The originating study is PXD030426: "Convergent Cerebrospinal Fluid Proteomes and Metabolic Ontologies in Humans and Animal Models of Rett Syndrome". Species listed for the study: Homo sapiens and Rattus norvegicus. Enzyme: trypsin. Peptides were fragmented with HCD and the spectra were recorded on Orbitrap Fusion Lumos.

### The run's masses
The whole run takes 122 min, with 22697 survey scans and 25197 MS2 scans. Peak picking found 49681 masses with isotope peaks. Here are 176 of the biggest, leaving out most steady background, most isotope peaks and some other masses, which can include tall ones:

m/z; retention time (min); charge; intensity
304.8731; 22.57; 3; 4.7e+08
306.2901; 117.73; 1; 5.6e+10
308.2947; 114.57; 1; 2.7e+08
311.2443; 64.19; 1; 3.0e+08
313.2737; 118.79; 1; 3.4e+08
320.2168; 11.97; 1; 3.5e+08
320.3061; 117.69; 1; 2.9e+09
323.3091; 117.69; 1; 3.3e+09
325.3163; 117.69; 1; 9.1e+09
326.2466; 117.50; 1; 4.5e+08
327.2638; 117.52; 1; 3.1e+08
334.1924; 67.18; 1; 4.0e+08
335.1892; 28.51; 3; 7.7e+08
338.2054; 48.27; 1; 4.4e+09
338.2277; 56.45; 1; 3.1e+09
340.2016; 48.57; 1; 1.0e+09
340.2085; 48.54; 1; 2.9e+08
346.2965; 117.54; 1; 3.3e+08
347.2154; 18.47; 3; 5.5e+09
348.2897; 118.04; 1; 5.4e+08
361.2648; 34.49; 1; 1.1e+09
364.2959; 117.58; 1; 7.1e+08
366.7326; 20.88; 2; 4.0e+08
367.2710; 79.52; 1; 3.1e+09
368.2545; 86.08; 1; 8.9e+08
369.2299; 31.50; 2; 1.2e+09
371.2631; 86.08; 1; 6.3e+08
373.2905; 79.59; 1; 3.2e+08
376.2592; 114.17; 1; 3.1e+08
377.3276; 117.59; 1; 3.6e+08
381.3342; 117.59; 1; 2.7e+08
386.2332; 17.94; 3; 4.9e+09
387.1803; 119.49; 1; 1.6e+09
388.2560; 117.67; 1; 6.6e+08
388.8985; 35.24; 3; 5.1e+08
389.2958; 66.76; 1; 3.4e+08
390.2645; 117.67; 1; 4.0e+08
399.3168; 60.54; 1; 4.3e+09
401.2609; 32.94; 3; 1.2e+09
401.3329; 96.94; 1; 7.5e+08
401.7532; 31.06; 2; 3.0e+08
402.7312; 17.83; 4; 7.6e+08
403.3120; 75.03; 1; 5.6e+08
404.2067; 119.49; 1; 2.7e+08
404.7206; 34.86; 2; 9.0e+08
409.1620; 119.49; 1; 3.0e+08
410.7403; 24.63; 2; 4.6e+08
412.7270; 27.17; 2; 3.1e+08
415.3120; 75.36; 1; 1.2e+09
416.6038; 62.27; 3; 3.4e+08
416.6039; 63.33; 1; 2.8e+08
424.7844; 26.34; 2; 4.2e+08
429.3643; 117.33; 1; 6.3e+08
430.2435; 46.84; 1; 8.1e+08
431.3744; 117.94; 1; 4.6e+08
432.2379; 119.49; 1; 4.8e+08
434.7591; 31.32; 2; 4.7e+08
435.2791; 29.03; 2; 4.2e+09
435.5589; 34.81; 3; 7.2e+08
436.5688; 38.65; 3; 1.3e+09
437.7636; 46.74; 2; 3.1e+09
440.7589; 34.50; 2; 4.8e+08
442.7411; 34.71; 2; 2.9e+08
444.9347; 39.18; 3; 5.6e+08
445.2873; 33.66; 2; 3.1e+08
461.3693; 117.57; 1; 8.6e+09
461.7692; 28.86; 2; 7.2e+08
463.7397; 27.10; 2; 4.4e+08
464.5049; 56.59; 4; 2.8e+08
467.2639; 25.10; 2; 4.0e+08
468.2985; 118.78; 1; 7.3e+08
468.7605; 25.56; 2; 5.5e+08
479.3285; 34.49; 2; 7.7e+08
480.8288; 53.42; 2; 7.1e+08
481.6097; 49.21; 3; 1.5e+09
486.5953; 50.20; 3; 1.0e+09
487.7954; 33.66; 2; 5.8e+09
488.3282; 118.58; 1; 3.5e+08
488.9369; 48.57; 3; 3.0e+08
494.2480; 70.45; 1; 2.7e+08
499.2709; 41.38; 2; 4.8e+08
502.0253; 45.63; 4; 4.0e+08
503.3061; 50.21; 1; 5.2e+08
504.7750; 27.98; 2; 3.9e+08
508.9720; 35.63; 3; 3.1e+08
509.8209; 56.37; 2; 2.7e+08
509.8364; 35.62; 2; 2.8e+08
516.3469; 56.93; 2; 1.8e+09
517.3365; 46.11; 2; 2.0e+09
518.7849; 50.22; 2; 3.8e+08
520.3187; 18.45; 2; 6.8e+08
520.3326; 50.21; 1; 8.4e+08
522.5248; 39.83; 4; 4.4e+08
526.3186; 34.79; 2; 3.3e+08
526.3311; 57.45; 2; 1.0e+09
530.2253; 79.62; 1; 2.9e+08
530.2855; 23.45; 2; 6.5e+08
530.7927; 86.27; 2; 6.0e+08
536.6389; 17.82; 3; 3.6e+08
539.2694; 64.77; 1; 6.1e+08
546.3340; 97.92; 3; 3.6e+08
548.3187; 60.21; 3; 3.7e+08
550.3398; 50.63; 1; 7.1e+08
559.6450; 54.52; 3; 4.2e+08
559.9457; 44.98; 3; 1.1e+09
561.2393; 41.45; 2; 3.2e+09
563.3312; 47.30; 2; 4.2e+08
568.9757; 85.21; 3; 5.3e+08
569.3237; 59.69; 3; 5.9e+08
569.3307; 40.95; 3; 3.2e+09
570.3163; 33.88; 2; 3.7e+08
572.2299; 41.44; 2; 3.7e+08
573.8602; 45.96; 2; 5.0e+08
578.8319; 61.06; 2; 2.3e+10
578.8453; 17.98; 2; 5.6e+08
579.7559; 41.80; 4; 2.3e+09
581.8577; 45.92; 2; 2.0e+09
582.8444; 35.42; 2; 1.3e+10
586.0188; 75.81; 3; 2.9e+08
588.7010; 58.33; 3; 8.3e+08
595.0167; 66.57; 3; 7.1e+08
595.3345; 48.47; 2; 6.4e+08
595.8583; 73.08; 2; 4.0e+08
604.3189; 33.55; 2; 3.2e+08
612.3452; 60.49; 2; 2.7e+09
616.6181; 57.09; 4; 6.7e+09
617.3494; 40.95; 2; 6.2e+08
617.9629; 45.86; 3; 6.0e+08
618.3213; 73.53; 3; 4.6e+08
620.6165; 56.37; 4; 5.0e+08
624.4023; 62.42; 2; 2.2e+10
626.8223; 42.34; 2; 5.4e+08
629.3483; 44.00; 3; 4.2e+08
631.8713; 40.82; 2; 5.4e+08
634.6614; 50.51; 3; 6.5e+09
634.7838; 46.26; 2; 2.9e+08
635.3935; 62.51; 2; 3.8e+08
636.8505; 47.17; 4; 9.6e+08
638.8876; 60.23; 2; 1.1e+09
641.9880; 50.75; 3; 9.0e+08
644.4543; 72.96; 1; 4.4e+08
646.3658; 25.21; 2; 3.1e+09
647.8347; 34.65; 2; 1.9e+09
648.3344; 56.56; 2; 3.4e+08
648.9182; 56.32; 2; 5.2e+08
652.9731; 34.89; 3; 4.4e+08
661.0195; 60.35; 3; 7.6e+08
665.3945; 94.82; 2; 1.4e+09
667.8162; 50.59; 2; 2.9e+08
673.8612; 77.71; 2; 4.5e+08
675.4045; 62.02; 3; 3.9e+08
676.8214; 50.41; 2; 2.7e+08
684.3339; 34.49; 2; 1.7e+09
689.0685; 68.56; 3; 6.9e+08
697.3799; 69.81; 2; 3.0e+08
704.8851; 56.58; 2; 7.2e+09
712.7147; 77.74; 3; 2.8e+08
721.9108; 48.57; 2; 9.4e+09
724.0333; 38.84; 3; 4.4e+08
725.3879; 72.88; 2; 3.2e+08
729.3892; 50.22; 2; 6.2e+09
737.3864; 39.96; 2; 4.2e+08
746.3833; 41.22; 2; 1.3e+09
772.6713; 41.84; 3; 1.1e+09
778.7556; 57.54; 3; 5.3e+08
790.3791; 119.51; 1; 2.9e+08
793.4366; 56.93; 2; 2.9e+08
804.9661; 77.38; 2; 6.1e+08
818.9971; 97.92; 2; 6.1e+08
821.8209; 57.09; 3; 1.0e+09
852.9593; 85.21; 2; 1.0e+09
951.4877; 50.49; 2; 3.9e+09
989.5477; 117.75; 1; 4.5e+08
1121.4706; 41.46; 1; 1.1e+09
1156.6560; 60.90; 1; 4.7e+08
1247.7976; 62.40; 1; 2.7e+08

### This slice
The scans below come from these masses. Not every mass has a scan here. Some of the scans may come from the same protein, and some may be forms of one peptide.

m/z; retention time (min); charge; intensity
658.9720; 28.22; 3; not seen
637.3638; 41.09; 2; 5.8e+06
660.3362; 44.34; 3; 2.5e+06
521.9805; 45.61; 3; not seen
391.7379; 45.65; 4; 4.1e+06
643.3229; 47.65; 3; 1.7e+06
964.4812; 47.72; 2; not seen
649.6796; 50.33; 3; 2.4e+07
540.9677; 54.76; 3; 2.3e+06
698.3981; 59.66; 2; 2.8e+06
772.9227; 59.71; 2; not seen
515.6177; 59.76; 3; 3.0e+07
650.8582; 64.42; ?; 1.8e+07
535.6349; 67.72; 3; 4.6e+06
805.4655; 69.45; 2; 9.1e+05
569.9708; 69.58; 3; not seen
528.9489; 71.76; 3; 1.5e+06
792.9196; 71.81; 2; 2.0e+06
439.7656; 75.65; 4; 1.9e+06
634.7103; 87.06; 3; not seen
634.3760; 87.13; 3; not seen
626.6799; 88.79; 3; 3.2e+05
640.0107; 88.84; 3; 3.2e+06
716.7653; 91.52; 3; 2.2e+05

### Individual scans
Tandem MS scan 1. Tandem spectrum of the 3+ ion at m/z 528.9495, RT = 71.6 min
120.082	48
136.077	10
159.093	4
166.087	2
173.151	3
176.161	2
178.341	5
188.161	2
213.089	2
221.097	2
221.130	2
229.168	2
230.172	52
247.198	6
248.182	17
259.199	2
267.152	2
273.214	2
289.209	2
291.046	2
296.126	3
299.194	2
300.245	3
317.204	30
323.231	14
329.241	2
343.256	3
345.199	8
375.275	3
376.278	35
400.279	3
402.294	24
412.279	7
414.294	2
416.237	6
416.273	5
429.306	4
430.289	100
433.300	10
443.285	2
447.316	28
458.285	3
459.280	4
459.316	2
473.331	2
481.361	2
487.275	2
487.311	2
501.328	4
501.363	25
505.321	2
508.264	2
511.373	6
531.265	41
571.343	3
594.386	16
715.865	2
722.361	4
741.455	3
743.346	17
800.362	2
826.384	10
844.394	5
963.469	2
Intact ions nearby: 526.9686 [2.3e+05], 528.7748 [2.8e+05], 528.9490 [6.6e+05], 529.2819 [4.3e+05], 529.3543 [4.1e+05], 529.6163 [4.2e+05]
Fragment annotation: 376.278 (y1 +K[+229.1629]), 447.316 (y2 +A), 594.386 (y3 +F), 741.455 (y4 +F), 345.199 (b1 +[+229.1629]-D), 416.237 (b2 +A), 531.265 (b3 +D), 743.346 (b5 +PD), 844.394 (b6 +T), 429.306 (y2-H2O), 430.289 (y2-NH3), 826.384 (b6-H2O), 317.204 (a1), 213.089 (DP internal), 120.082 (F immonium), 230.172 (cleaved tag)
Match: [+229.1629]-DADPDTFFAK[+229.1629]
How sure: near certain, 99%
Not ruled out: none

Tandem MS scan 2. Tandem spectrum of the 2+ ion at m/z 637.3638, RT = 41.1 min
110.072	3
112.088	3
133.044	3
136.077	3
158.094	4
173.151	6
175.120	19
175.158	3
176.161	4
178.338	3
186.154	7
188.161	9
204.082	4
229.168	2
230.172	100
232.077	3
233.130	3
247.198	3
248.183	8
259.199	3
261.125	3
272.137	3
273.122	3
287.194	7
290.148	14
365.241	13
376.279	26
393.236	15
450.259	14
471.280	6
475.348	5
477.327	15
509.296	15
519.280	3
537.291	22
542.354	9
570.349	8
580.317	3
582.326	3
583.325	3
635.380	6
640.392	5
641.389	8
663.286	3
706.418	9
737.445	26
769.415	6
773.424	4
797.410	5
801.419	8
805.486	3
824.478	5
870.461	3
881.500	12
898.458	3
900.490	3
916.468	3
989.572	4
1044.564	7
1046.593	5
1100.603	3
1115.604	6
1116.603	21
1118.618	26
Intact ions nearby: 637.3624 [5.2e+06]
Fragment annotation: 376.279 (y1 +K[+229.1629]), 477.327 (y2 +T), 640.392 (y3 +Y), 737.445 (y4 +P), 824.478 (y5 +S), 881.500 (y6 +G), 393.236 (b1 +[+229.1629]-Y), 450.259 (b2 +G), 537.291 (b3 +S), 797.410 (b5 +PY), 898.458 (b6 +T), 519.280 (b3-H2O), 365.241 (a1), 509.296 (a3), 769.415 (a5), 870.461 (a6), 136.077 (Y immonium), 230.172 (cleaved tag)
Match: [+229.1629]-YGSPYTK[+229.1629]
How sure: near certain, 99%
Not ruled out: none

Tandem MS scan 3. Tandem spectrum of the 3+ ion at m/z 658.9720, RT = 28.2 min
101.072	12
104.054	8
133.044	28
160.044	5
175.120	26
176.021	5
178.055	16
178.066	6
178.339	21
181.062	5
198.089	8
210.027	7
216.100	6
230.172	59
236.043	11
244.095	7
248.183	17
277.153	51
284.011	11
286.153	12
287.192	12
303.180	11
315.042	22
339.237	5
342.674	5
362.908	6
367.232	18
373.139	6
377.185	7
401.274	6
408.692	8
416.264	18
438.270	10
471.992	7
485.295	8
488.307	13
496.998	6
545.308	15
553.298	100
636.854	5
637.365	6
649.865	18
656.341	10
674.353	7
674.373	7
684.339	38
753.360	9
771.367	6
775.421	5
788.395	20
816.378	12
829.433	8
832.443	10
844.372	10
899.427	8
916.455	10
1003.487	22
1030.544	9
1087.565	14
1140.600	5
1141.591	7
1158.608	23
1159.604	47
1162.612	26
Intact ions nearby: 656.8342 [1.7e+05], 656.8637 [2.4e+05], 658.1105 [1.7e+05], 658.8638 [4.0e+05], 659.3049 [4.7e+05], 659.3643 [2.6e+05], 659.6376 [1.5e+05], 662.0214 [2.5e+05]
Fragment annotation: 175.120 (y1 +R), 303.180 (y2 +Q), 416.264 (y3 +L), 545.308 (y4 +E), 674.353 (y5 +E), 788.395 (y6 +N), 916.455 (y7 +Q), 1003.487 (y8 +S), 367.232 (b1 +[+229.1629]-H), 438.270 (b2 +A), 553.298 (b3 +D), 277.153 (b3++), 684.339 (b4 +M), 342.674 (b4++), 844.372 (b5 +C[+57.0215]), 286.153 (y2-NH3), 656.341 (y5-H2O), 771.367 (y6-NH3), 899.427 (y7-NH3), 339.237 (a1), 816.378 (a5), 198.089 (QS-H2O internal), 216.100 (QS internal), 244.095 (NE internal), 373.139 (NEE internal), 101.072 (Q immonium), 104.054 (M immonium), 133.044 (C(cam) immonium), 230.172 (cleaved tag)
Match: [+229.1629]-HADMC[+57.0215]QSQNEELQR
How sure: near certain, 99%
Not ruled out: none

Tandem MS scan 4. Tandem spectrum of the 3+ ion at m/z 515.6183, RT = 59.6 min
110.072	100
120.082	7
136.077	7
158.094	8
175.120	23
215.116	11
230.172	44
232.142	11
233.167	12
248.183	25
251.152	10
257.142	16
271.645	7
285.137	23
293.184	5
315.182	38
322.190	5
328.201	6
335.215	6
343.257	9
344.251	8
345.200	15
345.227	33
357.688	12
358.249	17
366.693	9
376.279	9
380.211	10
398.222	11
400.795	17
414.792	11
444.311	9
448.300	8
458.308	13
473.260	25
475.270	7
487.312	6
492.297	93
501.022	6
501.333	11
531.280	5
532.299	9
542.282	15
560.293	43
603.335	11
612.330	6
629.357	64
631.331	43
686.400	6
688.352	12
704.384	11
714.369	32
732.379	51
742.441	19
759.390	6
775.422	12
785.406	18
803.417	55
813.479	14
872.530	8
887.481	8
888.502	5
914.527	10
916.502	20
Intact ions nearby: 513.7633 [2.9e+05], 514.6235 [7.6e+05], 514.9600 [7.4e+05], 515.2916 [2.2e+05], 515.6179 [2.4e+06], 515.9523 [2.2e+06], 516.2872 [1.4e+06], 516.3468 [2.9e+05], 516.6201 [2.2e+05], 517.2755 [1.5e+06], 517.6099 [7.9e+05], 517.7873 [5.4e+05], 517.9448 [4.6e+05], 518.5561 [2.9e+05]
Fragment annotation: 175.120 (y1 +R), 232.142 (y2 +G), 345.227 (y3 +L), 492.297 (y4 +F), 629.357 (y5 +H), 315.182 (y5++), 742.441 (y6 +L), 813.479 (y7 +A), 914.527 (y8 +T), 345.200 (b1 +[+229.1629]-D), 473.260 (b2 +Q), 560.293 (b3 +S), 631.331 (b4 +A), 732.379 (b5 +T), 803.417 (b6 +A), 916.502 (b7 +L), 158.094 (y1-NH3), 215.116 (y2-NH3), 328.201 (y3-NH3), 475.270 (y4-NH3), 612.330 (y5-NH3), 542.282 (b3-H2O), 714.369 (b5-H2O), 785.406 (b6-H2O), 532.299 (a3), 603.335 (a4), 704.384 (a5), 775.422 (a6), 888.502 (a7), 251.152 (LH internal), 257.142 (HF-CO internal), 285.137 (HF internal), 322.190 (ALH internal), 398.222 (LHF internal), 110.072 (H immonium), 120.082 (F immonium), 230.172 (cleaved tag)
Match: [+229.1629]-DQSATALHFLGR
How sure: near certain, 99%
Not ruled out: none

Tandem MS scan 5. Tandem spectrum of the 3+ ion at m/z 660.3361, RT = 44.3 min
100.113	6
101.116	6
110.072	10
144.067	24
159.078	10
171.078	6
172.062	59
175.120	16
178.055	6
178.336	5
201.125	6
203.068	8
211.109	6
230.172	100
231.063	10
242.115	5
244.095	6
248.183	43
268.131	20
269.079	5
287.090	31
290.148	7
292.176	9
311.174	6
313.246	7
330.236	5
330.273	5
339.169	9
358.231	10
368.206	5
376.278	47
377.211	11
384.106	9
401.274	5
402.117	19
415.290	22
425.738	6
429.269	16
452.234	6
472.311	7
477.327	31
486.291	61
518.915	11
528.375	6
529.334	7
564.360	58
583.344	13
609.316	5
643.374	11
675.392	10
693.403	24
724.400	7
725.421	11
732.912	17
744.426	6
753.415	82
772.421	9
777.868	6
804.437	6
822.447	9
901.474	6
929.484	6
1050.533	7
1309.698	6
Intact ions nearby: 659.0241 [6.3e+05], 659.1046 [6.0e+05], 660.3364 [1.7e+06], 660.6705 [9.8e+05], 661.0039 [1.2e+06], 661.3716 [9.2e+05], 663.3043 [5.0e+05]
Fragment annotation: 376.278 (y1 +K[+229.1629]), 477.327 (y2 +T), 564.360 (y3 +S), 693.403 (y4 +E), 822.447 (y5 +E), 1050.533 (y8 +GGN), 929.484 (b6), 675.392 (y4-H2O), 804.437 (y5-H2O), 230.172 (cleaved tag)
Match: [+229.1629]-ADDLGK[+100.0160]GGNEESTK[+229.1629]
How sure: toss-up, 40%
Not ruled out: none

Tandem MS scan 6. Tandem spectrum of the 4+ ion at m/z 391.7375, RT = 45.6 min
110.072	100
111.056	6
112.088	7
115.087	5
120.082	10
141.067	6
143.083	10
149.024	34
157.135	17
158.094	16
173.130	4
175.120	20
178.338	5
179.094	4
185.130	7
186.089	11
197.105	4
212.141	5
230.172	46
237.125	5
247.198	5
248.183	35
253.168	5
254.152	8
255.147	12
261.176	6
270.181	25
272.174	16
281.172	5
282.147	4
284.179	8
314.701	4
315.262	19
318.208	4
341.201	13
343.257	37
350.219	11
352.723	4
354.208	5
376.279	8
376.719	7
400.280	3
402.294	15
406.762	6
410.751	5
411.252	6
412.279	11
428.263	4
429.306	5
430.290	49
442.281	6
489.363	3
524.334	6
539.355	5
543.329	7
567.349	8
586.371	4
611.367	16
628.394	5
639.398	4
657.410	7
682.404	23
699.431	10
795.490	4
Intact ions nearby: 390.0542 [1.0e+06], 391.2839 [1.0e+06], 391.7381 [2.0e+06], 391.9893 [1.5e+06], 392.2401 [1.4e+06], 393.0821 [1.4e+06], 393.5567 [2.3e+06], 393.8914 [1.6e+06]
Fragment annotation: 175.120 (y1 +R), 272.174 (y2 +P), 628.394 (y5 +SLR), 314.701 (y5++), 699.431 (y6 +A), 350.219 (y6++), 406.762 (y7++ +I), 442.281 (y8++ +A), 343.257 (b1 +[+229.1629]-L), 430.290 (b2 +S), 567.349 (b3 +H), 284.179 (b3++), 341.201 (b4++ +N), 376.719 (b5++ +A), 158.094 (y1-NH3), 255.147 (y2-NH3), 411.252 (y3-NH3), 524.334 (y4-NH3), 611.367 (y5-NH3), 682.404 (y6-NH3), 795.490 (y7-NH3), 412.279 (b2-H2O), 315.262 (a1), 402.294 (a2), 539.355 (a3), 157.135 (AI-CO internal), 185.130 (AI internal), 186.089 (NA internal), 428.263 (ASLR internal), 110.072 (H immonium), 112.088 (R-NH3 immonium), 230.172 (cleaved tag)
Match: [+229.1629]-LSHNAIASLRPR
How sure: near certain, 99%
Not ruled out: none

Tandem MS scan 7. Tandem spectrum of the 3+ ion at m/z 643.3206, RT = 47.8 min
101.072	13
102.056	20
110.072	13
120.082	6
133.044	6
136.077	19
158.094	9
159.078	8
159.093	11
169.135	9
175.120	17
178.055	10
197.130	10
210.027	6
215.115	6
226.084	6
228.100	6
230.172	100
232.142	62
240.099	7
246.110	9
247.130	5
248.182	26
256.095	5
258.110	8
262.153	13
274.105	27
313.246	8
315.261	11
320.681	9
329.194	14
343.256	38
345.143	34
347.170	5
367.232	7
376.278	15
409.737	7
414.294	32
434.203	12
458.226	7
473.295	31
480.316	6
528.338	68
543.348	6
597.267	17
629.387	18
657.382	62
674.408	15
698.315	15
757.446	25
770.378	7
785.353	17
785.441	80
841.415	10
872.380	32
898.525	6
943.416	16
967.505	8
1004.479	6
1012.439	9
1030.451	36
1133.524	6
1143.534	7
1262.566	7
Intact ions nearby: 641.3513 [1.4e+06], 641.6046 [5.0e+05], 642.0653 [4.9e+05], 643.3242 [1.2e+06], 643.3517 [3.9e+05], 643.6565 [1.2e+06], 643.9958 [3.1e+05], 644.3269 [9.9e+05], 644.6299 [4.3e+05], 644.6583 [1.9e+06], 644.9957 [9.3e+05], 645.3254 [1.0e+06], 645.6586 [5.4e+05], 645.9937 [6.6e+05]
Fragment annotation: 175.120 (y1 +R), 232.142 (y2 +G), 347.170 (y3 +D), 434.203 (y4 +S), 597.267 (y5 +Y), 698.315 (y6 +T), 785.353 (y7 +S), 872.380 (y8 +S), 943.416 (y9 +A), 1030.451 (y10 +S), 1143.534 (y11 +I), 343.256 (b1 +[+229.1629]-I), 414.294 (b2 +A), 528.338 (b3 +N), 657.382 (b4 +E), 785.441 (b5 +Q), 898.525 (b6 +I), 158.094 (y1-NH3), 215.115 (y2-NH3), 1012.439 (y10-H2O), 315.261 (a1), 629.387 (a4), 757.446 (a5), 159.078 (SA internal), 228.100 (SAS-H2O internal), 240.099 (EQ-H2O internal), 246.110 (SAS internal), 258.110 (EQ internal), 458.226 (EQIS internal), 101.072 (Q immonium), 102.056 (E immonium), 136.077 (Y immonium), 230.172 (cleaved tag)
Match: [+229.1629]-IANEQISASSTYSDGR
How sure: near certain, 99%
Not ruled out: none

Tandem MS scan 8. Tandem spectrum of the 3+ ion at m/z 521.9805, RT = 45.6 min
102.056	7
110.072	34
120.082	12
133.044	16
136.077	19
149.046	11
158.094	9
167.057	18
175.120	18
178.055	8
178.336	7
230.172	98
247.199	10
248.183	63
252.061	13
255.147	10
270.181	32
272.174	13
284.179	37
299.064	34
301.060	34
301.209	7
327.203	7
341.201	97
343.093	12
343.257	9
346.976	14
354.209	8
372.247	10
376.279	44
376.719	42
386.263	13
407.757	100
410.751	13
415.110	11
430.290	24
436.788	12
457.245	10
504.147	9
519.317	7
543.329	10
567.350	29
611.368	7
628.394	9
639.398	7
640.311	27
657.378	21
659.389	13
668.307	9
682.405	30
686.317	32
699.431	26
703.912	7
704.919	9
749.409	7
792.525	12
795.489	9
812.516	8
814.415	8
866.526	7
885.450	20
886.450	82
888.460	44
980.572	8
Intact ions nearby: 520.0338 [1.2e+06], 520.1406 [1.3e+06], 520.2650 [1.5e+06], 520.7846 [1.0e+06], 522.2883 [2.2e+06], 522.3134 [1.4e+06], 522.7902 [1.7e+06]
The same neutral mass as scan 6, at another charge and at about the same time. Recurring here: that scan's b3, b3++, b4++, b5++, y1, y2, y5 and y6.
Fragment annotation: 175.120 (y1 +R), 272.174 (y2 +P), 628.394 (y5 +SLR), 699.431 (y6 +A), 812.516 (y7 +I), 343.257 (b1 +[+229.1629]-L), 430.290 (b2 +S), 567.350 (b3 +H), 284.179 (b3++), 341.201 (b4++ +N), 376.719 (b5++ +A), 158.094 (y1-NH3), 255.147 (y2-NH3), 611.368 (y5-NH3), 682.405 (y6-NH3), 795.489 (y7-NH3), 866.526 (y8-NH3), 980.572 (y9-NH3), 110.072 (H immonium), 230.172 (cleaved tag)
Match: [+229.1629]-LSHNAIASLRPR
How sure: near certain, 99%
Not ruled out: none

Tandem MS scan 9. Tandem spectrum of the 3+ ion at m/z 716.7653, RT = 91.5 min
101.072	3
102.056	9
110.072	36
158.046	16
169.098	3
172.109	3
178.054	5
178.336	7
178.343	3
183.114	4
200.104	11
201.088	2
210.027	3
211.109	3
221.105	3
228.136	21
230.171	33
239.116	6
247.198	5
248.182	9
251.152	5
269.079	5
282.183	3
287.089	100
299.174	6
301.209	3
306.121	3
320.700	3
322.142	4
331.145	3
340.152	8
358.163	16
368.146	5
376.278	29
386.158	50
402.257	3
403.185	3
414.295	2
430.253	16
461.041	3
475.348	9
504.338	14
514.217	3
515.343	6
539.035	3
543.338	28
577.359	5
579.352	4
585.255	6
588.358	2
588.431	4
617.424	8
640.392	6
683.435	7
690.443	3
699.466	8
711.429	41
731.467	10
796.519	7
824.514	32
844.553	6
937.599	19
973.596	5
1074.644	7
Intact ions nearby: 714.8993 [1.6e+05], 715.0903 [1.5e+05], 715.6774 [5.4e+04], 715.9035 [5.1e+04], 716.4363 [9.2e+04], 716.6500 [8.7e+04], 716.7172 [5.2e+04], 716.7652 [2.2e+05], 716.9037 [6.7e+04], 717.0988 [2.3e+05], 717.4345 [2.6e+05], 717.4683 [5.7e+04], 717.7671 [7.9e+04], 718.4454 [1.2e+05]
Fragment annotation: 376.278 (y1 +K[+229.1629]), 504.338 (y2 +Q), 617.424 (y3 +L), 731.467 (y4 +N), 844.553 (y5 +L), 973.596 (y6 +E), 301.209 (b1 +[+229.1629]-A), 430.253 (b2 +E), 543.338 (b3 +L), 640.392 (b4 +P), 711.429 (b5 +A), 824.514 (b6 +I), 937.599 (b7 +L), 588.358 (b9++ +HT), 579.352 (b9-H2O++), 402.257 (a2), 515.343 (a3), 683.435 (a5), 796.519 (a6), 282.183 (LPA internal), 101.072 (Q immonium), 102.056 (E immonium), 110.072 (H immonium), 230.171 (cleaved tag)
Match: [+229.1629]-AELPAILHTELNLQK[+229.1629]
How sure: near certain, 99%
Not ruled out: none

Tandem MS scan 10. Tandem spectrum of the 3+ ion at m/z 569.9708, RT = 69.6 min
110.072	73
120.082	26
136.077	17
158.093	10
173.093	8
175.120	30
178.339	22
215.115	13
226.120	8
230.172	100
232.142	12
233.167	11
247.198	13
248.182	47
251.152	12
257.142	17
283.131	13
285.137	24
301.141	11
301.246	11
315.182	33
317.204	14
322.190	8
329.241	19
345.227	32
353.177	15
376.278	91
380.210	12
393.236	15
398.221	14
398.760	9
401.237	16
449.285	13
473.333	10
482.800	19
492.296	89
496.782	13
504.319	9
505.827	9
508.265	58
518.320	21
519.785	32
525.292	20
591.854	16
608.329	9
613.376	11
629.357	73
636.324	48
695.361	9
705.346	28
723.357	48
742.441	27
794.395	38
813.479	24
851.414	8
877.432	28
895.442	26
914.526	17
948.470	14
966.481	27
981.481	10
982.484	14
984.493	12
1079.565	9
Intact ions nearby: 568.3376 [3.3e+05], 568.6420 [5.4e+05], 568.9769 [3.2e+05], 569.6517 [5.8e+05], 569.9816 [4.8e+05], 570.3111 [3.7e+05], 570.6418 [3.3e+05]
Compared with scan 4, the neutral mass is about 163.06 Da heavier. Shared peaks include that scan's y2, y3, y4, y5, y5++, y6, y7 and y8. Shifted by that mass: scan 4's b1 to 508.265 (b2 here), b2 to 636.324 (b3 here), b3 to 723.357 (b4 here), b4 to 794.395 (b5 here), b5 to 895.442 (b6 here).
Fragment annotation: 175.120 (y1 +R), 232.142 (y2 +G), 345.227 (y3 +L), 492.296 (y4 +F), 629.357 (y5 +H), 315.182 (y5++), 742.441 (y6 +L), 813.479 (y7 +A), 914.526 (y8 +T), 393.236 (b1 +[+229.1629]-Y), 508.265 (b2 +D), 636.324 (b3 +Q), 723.357 (b4 +S), 794.395 (b5 +A), 895.442 (b6 +T), 966.481 (b7 +A), 1079.565 (b8 +L), 158.093 (y1-NH3), 215.115 (y2-NH3), 705.346 (b4-H2O), 877.432 (b6-H2O), 948.470 (b7-H2O), 608.329 (a3), 695.361 (a4), 173.093 (AT internal), 251.152 (LH internal), 257.142 (HF-CO internal), 285.137 (HF internal), 322.190 (ALH internal), 398.221 (LHF internal), 110.072 (H immonium), 120.082 (F immonium), 136.077 (Y immonium), 230.172 (cleaved tag)
Match: [+229.1629]-YDQSATALHFLGR
How sure: near certain, 99%
Not ruled out: none

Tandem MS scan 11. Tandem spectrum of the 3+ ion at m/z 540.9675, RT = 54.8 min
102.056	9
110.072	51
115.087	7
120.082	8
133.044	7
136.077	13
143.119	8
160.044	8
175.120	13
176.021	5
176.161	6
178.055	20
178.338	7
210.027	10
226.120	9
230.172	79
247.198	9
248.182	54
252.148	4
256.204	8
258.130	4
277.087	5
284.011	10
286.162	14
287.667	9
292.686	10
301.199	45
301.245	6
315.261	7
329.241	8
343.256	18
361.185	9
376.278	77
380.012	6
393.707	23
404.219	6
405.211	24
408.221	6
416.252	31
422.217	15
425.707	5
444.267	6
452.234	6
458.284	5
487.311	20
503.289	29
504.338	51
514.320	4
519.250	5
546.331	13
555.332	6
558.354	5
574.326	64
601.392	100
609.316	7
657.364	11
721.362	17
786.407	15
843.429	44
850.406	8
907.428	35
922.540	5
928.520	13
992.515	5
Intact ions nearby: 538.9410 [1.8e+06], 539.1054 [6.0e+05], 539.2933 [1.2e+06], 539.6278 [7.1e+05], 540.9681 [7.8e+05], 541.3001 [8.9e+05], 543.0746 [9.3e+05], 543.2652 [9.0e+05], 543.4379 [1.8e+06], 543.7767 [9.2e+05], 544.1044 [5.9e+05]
Fragment annotation: 376.278 (y1 +K[+229.1629]), 504.338 (y2 +Q), 601.392 (y3 +P), 301.199 (y3++), 343.256 (b1 +[+229.1629]-I), 503.289 (b2 +C[+57.0215]), 574.326 (b3 +A), 721.362 (b4 +M[+15.9949]), 850.406 (b5 +E), 907.428 (b6 +G), 487.311 (y2-NH3), 292.686 (y3-NH3++), 657.364 (b4-CH4SO), 786.407 (b5-CH4SO), 843.429 (b6-CH4SO), 315.261 (a1), 546.331 (a3), 226.120 (PQ internal), 277.087 (M[+15.9949]E internal), 102.056 (E immonium), 133.044 (C(cam) immonium), 230.172 (cleaved tag)
Match: [+229.1629]-IC[+57.0215]AM[+15.9949]EGLPQK[+229.1629]
How sure: near certain, 99%
Not ruled out: none

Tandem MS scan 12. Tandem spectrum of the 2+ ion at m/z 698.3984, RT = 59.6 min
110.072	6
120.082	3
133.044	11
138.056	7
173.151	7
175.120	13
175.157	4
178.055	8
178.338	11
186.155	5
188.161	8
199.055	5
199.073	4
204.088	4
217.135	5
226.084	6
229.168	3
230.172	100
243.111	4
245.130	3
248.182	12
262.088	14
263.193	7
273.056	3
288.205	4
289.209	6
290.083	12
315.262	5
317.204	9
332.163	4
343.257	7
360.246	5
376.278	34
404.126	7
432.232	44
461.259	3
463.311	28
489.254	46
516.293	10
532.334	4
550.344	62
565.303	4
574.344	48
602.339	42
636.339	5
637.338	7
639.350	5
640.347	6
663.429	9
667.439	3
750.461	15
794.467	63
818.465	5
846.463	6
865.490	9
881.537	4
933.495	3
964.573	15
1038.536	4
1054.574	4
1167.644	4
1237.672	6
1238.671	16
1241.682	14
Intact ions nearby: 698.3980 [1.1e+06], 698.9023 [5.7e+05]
Fragment annotation: 376.278 (y1 +K[+229.1629]), 463.311 (y2 +S), 550.344 (y3 +S), 794.467 (y5 +PF), 964.573 (y7 +GL), 317.204 (b1 +[+229.1629]-S), 432.232 (b2 +D), 489.254 (b3 +G), 602.339 (b4 +L), 846.463 (b6 +PF), 933.495 (b7 +S), 532.334 (y3-H2O), 289.209 (a1), 461.259 (a3), 574.344 (a4), 818.465 (a6), 217.135 (PF-CO internal), 245.130 (PF internal), 332.163 (PFS internal), 120.082 (F immonium), 230.172 (cleaved tag)
Match: [+229.1629]-SDGLPFSSK[+229.1629]
How sure: near certain, 99%
Not ruled out: none

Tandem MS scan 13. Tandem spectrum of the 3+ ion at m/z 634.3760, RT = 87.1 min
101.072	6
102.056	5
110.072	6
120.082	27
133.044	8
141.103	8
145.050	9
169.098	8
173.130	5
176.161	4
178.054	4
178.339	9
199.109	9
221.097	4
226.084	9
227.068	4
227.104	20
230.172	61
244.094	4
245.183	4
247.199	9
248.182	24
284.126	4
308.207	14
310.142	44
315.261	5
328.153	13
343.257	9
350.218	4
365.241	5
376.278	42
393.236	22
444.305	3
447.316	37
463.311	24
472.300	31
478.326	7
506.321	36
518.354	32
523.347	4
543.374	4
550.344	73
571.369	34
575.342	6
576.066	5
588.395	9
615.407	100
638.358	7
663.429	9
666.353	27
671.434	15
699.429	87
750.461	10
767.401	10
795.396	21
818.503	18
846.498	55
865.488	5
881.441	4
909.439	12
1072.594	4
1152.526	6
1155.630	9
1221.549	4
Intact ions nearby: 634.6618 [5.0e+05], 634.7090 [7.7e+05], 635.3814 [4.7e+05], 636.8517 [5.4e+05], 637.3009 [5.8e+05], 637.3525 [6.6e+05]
Fragment annotation: 376.278 (y1 +K[+229.1629]), 447.316 (y2 +A), 518.354 (y3 +A), 615.407 (y4 +P), 308.207 (y4++), 343.257 (b1 +[+229.1629]-I), 472.300 (b2 +E), 571.369 (b3 +V), 699.429 (b4 +Q), 846.498 (b5 +F), 1072.594 (b7 +PE), 1155.630 (b8-H2O), 315.261 (a1), 444.305 (a2), 543.374 (a3), 671.434 (a4), 818.503 (a5), 141.103 (PA-CO internal), 169.098 (PA internal), 199.109 (PE-CO internal), 227.104 (PE internal), 310.142 (PET-H2O internal), 328.153 (PET internal), 101.072 (Q immonium), 102.056 (E immonium), 120.082 (F immonium), 230.172 (cleaved tag)
Match: [+229.1629]-IEVQFPETLPAAK[+229.1629]
How sure: near certain, 99%
Not ruled out: none

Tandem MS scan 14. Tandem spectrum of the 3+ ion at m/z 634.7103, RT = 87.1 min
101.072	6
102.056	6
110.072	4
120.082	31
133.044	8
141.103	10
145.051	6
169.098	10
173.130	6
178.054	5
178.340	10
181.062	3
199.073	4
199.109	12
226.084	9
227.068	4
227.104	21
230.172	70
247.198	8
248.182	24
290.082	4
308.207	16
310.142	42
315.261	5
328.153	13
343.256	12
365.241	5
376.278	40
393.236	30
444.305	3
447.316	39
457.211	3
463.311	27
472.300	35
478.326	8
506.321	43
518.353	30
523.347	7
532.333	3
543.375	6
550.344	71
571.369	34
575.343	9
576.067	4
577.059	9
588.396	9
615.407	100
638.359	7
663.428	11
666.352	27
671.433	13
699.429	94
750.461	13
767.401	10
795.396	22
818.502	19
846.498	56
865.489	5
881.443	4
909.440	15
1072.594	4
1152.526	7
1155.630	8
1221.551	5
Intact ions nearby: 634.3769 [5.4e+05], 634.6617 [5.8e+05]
Fragment annotation: 376.278 (y1 +K[+229.1629]), 447.316 (y2 +A), 518.353 (y3 +A), 615.407 (y4 +P), 308.207 (y4++), 343.256 (b1 +[+229.1629]-I), 472.300 (b2 +E), 571.369 (b3 +V), 699.429 (b4 +Q), 846.498 (b5 +F), 1072.594 (b7 +PE), 1155.630 (b8-H2O), 315.261 (a1), 444.305 (a2), 543.375 (a3), 671.433 (a4), 818.502 (a5), 141.103 (PA-CO internal), 169.098 (PA internal), 199.109 (PE-CO internal), 227.104 (PE internal), 310.142 (PET-H2O internal), 328.153 (PET internal), 101.072 (Q immonium), 102.056 (E immonium), 120.082 (F immonium), 230.172 (cleaved tag)
Match: [+229.1629]-IEVQFPETLPAAK[+229.1629] at M+1
How sure: near certain, 99%
Not ruled out: none

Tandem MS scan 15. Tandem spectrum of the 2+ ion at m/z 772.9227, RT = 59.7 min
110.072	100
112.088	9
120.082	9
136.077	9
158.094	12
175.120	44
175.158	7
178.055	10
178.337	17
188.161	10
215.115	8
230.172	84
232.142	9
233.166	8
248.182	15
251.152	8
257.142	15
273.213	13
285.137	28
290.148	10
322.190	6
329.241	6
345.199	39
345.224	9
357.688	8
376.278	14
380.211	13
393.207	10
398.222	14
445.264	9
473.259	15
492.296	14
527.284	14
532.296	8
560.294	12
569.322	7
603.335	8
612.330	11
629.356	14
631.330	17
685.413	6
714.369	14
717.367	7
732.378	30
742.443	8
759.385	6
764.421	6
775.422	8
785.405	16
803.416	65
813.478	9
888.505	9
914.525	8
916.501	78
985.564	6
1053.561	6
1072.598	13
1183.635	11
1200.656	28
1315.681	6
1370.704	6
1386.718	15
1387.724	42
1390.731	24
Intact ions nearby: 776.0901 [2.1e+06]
The same neutral mass as scan 4, in a different charge state and at about the same time. Shared peaks include that scan's y1, y2, y3, y4, y5, y6, y7 and y8.
Fragment annotation: 175.120 (y1 +R), 232.142 (y2 +G), 345.224 (y3 +L), 492.296 (y4 +F), 629.356 (y5 +H), 742.443 (y6 +L), 813.478 (y7 +A), 914.525 (y8 +T), 985.564 (y9 +A), 1072.598 (y10 +S), 1200.656 (y11 +Q), 345.199 (b1 +[+229.1629]-D), 473.259 (b2 +Q), 560.294 (b3 +S), 631.330 (b4 +A), 732.378 (b5 +T), 803.416 (b6 +A), 916.501 (b7 +L), 1053.561 (b8 +H), 527.284 (b8++), 158.094 (y1-NH3), 215.115 (y2-NH3), 612.330 (y5-NH3), 1183.635 (y11-NH3), 714.369 (b5-H2O), 785.405 (b6-H2O), 445.264 (a2), 532.296 (a3), 603.335 (a4), 775.422 (a6), 888.505 (a7), 764.421 (p-NH3++), 251.152 (LH internal), 257.142 (HF-CO internal), 285.137 (HF internal), 322.190 (ALH internal), 398.222 (LHF internal), 110.072 (H immonium), 112.088 (R-NH3 immonium), 120.082 (F immonium), 230.172 (cleaved tag)
Match: [+229.1629]-DQSATALHFLGR
How sure: near certain, 99%
Not ruled out: none

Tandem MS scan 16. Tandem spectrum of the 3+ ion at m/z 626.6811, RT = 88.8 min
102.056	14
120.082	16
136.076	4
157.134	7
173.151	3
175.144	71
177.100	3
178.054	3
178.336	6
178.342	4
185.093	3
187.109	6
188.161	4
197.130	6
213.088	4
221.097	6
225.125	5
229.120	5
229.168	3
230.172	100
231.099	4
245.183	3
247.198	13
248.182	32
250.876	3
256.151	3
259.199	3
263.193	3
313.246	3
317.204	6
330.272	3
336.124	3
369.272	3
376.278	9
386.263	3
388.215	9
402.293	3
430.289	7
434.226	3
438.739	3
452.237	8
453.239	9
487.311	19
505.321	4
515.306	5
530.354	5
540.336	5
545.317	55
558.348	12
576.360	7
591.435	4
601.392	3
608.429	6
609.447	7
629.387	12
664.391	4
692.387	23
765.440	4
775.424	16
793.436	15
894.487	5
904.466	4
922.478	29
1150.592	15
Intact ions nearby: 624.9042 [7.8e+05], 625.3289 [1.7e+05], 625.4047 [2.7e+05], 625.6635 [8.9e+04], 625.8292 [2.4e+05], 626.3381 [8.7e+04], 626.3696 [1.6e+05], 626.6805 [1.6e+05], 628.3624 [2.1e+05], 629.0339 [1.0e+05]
Fragment annotation: none made
Match: no confident match

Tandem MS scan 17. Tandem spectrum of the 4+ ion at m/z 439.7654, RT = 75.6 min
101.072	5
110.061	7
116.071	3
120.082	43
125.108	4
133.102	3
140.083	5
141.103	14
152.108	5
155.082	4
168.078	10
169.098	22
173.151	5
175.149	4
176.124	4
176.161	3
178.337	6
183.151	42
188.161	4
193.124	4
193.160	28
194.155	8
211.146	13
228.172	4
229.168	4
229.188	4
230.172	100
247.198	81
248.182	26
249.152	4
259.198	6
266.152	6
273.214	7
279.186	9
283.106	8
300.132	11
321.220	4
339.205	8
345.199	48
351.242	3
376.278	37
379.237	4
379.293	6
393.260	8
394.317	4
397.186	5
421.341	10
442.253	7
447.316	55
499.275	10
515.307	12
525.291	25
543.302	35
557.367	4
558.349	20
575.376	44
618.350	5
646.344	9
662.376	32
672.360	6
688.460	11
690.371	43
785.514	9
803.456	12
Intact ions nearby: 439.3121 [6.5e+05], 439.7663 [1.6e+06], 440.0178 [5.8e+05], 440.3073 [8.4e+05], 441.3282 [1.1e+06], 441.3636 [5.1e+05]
Fragment annotation: 376.278 (y1 +K[+229.1629]), 447.316 (y2 +A), 575.376 (y3 +Q), 688.460 (y4 +I), 785.514 (y5 +P), 393.260 (y5++), 345.199 (b1 +[+229.1629]-D), 442.253 (b2 +P), 543.302 (b3 +T), 690.371 (b4 +F), 803.456 (b5 +I), 557.367 (y3-H2O), 558.349 (y3-NH3), 525.291 (b3-H2O), 672.360 (b4-H2O), 515.307 (a3), 662.376 (a4), 141.103 (PA-CO internal), 169.098 (PA internal), 183.151 (IP-CO internal), 211.146 (IP internal), 266.152 (PAP internal), 339.205 (PIQ internal), 379.237 (IPAP internal), 101.072 (Q immonium), 120.082 (F immonium), 230.172 (cleaved tag)
Match: [+229.1629]-DPTFIPAPIQAK[+229.1629]
How sure: near certain, 99%
Not ruled out: none

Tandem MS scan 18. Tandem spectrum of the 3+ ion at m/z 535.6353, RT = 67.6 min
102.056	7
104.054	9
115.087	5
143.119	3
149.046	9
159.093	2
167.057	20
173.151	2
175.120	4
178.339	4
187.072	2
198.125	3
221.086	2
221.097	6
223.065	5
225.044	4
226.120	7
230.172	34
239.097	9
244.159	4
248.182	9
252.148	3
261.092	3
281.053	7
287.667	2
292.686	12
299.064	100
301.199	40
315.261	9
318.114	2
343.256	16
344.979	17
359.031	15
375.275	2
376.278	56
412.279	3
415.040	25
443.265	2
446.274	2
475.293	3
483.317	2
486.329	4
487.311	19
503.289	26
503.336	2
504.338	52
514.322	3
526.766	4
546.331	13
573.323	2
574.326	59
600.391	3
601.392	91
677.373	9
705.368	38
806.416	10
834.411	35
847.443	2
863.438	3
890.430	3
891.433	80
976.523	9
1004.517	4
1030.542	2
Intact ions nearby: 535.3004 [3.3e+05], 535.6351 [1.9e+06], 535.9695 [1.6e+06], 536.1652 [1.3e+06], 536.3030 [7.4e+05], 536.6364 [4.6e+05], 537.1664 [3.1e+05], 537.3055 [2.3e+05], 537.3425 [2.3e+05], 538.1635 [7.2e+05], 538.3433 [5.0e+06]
Relative to scan 11, the neutral mass is about 16.00 Da lighter. The peaks in common include scan 11's b1, b2, b3, y1, y2, y3 and y3++. Shifted by that mass: scan 11's b4 to 705.368, b5 to 834.411, b6 to 891.433.
Fragment annotation: 376.278 (y1 +K[+229.1629]), 504.338 (y2 +Q), 601.392 (y3 +P), 301.199 (y3++), 343.256 (b1 +[+229.1629]-I), 503.289 (b2 +C[+57.0215]), 574.326 (b3 +A), 705.368 (b4 +M), 834.411 (b5 +E), 891.433 (b6 +G), 1004.517 (b7 +L), 486.329 (y2-H2O), 487.311 (y2-NH3), 244.159 (y2-NH3++), 292.686 (y3-NH3++), 315.261 (a1), 475.293 (a2), 546.331 (a3), 677.373 (a4), 806.416 (a5), 863.438 (a6), 976.523 (a7), 187.072 (EG internal), 198.125 (PQ-CO internal), 226.120 (PQ internal), 261.092 (ME internal), 318.114 (MEG internal), 102.056 (E immonium), 104.054 (M immonium), 230.172 (cleaved tag)
Match: [+229.1629]-IC[+57.0215]AMEGLPQK[+229.1629]
How sure: near certain, 99%
Not ruled out: none

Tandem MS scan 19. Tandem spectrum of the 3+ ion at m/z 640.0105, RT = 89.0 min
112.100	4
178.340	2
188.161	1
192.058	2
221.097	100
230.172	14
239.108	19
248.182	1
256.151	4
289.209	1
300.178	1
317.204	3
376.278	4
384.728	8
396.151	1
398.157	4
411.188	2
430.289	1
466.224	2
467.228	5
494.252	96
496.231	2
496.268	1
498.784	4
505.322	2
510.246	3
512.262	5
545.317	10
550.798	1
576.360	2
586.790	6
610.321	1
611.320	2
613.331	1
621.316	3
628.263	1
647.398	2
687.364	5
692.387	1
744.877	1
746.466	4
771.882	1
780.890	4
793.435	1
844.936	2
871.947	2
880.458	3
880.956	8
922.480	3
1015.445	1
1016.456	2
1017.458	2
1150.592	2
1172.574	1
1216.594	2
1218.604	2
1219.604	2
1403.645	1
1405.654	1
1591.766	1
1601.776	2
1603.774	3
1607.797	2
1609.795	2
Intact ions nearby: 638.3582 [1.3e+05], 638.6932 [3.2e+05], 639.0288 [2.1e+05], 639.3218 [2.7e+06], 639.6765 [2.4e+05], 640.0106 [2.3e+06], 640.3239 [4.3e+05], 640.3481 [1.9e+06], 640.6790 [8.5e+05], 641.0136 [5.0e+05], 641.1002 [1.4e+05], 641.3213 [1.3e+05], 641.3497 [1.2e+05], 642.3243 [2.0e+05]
Fragment annotation: 376.278 (y1 +K[+229.1629]), 505.322 (y2 +E), 576.360 (y3 +A), 647.398 (y4 +A), 746.466 (y5 +V), 498.784 (y7++ +LD[+21.9819]), 687.364 (y10++ +FTE), 744.877 (y11++ +D), 317.204 (b1 +[+229.1629]-S), 430.289 (b2 +L), 545.317 (b3 +D), 692.387 (b4 +F), 793.435 (b5 +T), 922.480 (b6 +E), 1172.574 (b8 +LD[+21.9819]), 289.209 (a1), 230.172 (cleaved tag)
Match: [+229.1629]-SLDFTELDVAAEK[+229.1629] with a sodium ion in place of a proton (+21.982 Da); the site is not settled
How sure: toss-up, 40%
Not ruled out: none

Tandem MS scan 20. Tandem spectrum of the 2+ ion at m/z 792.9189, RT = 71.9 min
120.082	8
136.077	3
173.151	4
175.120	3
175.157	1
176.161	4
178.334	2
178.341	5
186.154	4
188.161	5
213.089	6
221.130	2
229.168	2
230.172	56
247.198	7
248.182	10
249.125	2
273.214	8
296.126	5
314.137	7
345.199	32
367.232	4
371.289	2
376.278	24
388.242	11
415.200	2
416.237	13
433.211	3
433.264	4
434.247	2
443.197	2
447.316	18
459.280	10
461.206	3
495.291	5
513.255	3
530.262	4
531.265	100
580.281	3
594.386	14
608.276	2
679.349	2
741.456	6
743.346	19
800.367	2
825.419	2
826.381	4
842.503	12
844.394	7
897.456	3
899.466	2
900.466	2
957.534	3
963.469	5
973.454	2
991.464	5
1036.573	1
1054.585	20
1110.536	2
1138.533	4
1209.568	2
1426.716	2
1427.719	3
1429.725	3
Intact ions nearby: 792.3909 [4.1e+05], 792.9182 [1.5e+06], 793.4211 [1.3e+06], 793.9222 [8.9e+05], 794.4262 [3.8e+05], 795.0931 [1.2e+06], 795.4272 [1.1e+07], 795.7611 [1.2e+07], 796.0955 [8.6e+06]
Same neutral mass as scan 1, in a different charge state and at about the same time. Shared peaks include scan 1's b2, b3, b5, b6, y1, y2, y3 and y4.
Fragment annotation: 376.278 (y1 +K[+229.1629]), 447.316 (y2 +A), 594.386 (y3 +F), 741.456 (y4 +F), 842.503 (y5 +T), 957.534 (y6 +D), 1054.585 (y7 +P), 345.199 (b1 +[+229.1629]-D), 416.237 (b2 +A), 531.265 (b3 +D), 743.346 (b5 +PD), 844.394 (b6 +T), 991.464 (b7 +F), 1138.533 (b8 +F), 1209.568 (b9 +A), 1036.573 (y7-H2O), 513.255 (b3-H2O), 826.381 (b6-H2O), 973.454 (b7-H2O), 388.242 (a2), 963.469 (a7), 1110.536 (a8), 213.089 (DP internal), 221.130 (TF-CO internal), 249.125 (TF internal), 296.126 (PDT-H2O internal), 314.137 (PDT internal), 461.206 (PDTF internal), 608.276 (PDTFF internal), 120.082 (F immonium), 230.172 (cleaved tag)
Match: [+229.1629]-DADPDTFFAK[+229.1629]
How sure: near certain, 99%
Not ruled out: none

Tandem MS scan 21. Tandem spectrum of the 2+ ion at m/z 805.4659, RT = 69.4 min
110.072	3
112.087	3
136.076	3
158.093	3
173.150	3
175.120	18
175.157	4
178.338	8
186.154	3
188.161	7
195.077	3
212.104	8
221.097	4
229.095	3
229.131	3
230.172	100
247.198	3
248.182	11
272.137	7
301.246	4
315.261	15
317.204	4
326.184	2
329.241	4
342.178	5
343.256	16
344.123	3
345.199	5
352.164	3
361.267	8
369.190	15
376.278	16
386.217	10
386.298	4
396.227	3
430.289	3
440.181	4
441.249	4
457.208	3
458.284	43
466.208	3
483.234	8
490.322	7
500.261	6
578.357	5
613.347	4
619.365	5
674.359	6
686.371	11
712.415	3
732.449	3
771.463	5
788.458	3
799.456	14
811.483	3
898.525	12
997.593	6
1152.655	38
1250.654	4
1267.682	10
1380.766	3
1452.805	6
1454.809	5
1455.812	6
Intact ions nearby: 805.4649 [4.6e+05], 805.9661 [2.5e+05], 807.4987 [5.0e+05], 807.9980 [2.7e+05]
Fragment annotation: 175.120 (y1 +R), 386.217 (y3 +PN), 500.261 (y4 +N), 613.347 (y5 +I), 712.415 (y6 +V), 811.483 (y7 +V), 1152.655 (y11), 1267.682 (y12 +N[+0.9840]), 343.256 (b1 +[+229.1629]-L), 458.284 (b2 +N[+0.9840]), 686.371 (b5 +GGN), 799.456 (b6 +L), 898.525 (b7 +V), 997.593 (b8 +V), 158.093 (y1-NH3), 272.137 (y2-NH3), 369.190 (y3-NH3), 483.234 (y4-NH3), 1250.654 (y12-NH3), 315.261 (a1), 430.289 (a2), 771.463 (a6), 212.104 (NP internal), 229.095 (GGN internal), 342.178 (GGNL internal), 344.123 (N[+0.9840]GGN internal), 112.087 (R-NH3 immonium), 230.172 (cleaved tag)
Match: [+229.1629]-LN[+0.9840]GGNLVVINPNR
How sure: near certain, 99%
Not ruled out: none

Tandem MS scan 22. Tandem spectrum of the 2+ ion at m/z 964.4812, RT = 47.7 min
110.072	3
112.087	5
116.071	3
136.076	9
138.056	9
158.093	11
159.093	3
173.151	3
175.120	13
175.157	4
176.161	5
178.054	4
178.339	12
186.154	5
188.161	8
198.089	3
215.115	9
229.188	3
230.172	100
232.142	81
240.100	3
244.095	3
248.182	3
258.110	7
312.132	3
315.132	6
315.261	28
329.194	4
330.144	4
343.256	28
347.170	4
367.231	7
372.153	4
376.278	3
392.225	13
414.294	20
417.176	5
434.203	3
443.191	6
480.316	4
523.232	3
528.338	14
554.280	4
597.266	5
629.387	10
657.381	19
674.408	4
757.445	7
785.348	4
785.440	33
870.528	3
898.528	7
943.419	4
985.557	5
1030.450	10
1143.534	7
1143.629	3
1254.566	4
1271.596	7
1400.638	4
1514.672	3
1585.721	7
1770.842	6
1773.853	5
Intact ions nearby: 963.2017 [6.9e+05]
Same neutral mass as scan 7, at another charge and at about the same time. Shared peaks include scan 7's y2, y3, y4, y5, y7, y9, y10 and y11.
Fragment annotation: 175.120 (y1 +R), 232.142 (y2 +G), 347.170 (y3 +D), 434.203 (y4 +S), 597.266 (y5 +Y), 785.348 (y7 +ST), 943.419 (y9 +AS), 1030.450 (y10 +S), 1143.534 (y11 +I), 1271.596 (y12 +Q), 1400.638 (y13 +E), 1514.672 (y14 +N), 1585.721 (y15 +A), 343.256 (b1 +[+229.1629]-I), 414.294 (b2 +A), 528.338 (b3 +N), 657.381 (b4 +E), 785.440 (b5 +Q), 898.528 (b6 +I), 985.557 (b7 +S), 1143.629 (b9 +AS), 158.093 (y1-NH3), 215.115 (y2-NH3), 330.144 (y3-NH3), 417.176 (y4-NH3), 1254.566 (y12-NH3), 315.261 (a1), 629.387 (a4), 757.445 (a5), 870.528 (a6), 240.100 (EQ-H2O internal), 244.095 (NE internal), 258.110 (EQ internal), 315.132 (ANE internal), 372.153 (NEQ internal), 443.191 (ANEQ internal), 112.087 (R-NH3 immonium), 136.076 (Y immonium), 230.172 (cleaved tag)
Match: [+229.1629]-IANEQISASSTYSDGR
How sure: near certain, 99%
Not ruled out: none

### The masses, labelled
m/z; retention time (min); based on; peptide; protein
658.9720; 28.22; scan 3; [+229.1629]-HADMC[+57.0215]QSQNEELQR; AFM
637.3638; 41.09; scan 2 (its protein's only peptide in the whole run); [+229.1629]-YGSPYTK[+229.1629]; GAS6 (rests on one peptide)
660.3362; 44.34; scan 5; [+229.1629]-ADDLGK[+100.0160]GGNEESTK[+229.1629] (only a guess); SOD1, if the peptide is right
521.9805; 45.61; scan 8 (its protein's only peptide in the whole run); [+229.1629]-LSHNAIASLRPR; IGFALS (rests on one peptide)
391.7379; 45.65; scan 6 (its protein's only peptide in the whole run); [+229.1629]-LSHNAIASLRPR; IGFALS (rests on one peptide)
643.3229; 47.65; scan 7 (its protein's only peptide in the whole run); [+229.1629]-IANEQISASSTYSDGR; NRP2 (rests on one peptide)
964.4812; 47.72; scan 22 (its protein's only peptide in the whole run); [+229.1629]-IANEQISASSTYSDGR; NRP2 (rests on one peptide)
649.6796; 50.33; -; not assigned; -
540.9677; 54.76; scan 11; [+229.1629]-IC[+57.0215]AM[+15.9949]EGLPQK[+229.1629]; AFM
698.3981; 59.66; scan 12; [+229.1629]-SDGLPFSSK[+229.1629]; CNTN3
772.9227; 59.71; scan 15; [+229.1629]-DQSATALHFLGR; AGT
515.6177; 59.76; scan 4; [+229.1629]-DQSATALHFLGR; AGT
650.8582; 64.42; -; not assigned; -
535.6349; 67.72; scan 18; [+229.1629]-IC[+57.0215]AMEGLPQK[+229.1629]; AFM
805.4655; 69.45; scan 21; [+229.1629]-LN[+0.9840]GGNLVVINPNR; CNTN3
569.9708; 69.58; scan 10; [+229.1629]-YDQSATALHFLGR; AGT
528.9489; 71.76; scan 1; [+229.1629]-DADPDTFFAK[+229.1629]; AFM
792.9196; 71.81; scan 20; [+229.1629]-DADPDTFFAK[+229.1629]; AFM
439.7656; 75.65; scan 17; [+229.1629]-DPTFIPAPIQAK[+229.1629]; AGT
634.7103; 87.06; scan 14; [+229.1629]-IEVQFPETLPAAK[+229.1629] at M+1; CNTN3
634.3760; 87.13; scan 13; [+229.1629]-IEVQFPETLPAAK[+229.1629]; CNTN3
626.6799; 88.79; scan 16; not assigned; -
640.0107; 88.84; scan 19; [+229.1629]-SLDFTELDVAAEK[+229.1629], carrying a sodium ion in place of a proton (+21.982 Da) at an undetermined site (only a guess); AGT, if the peptide is right
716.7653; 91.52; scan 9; [+229.1629]-AELPAILHTELNLQK[+229.1629]; AGT

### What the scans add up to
- Scans 1, 3, 11, 18 and 20: 3 peptides of Afamin (AFM, P43652, Homo sapiens). These scans cover residues 98-107, 344-353 and 532-545 of its 599 residues.
- Scans 4, 9, 10, 15 and 17: 4 peptides of Angiotensinogen (AGT, P01019, Homo sapiens). These scans cover residues 55-66, 390-404 and 456-468 of its 476 residues. Scan 19 may belong here too.
- Scans 12, 13, 14 and 21: 3 peptides of Contactin-3 (CNTN3, Q9P232, Homo sapiens). These scans cover residues 79-91, 229-241 and 264-272 of its 1028 residues.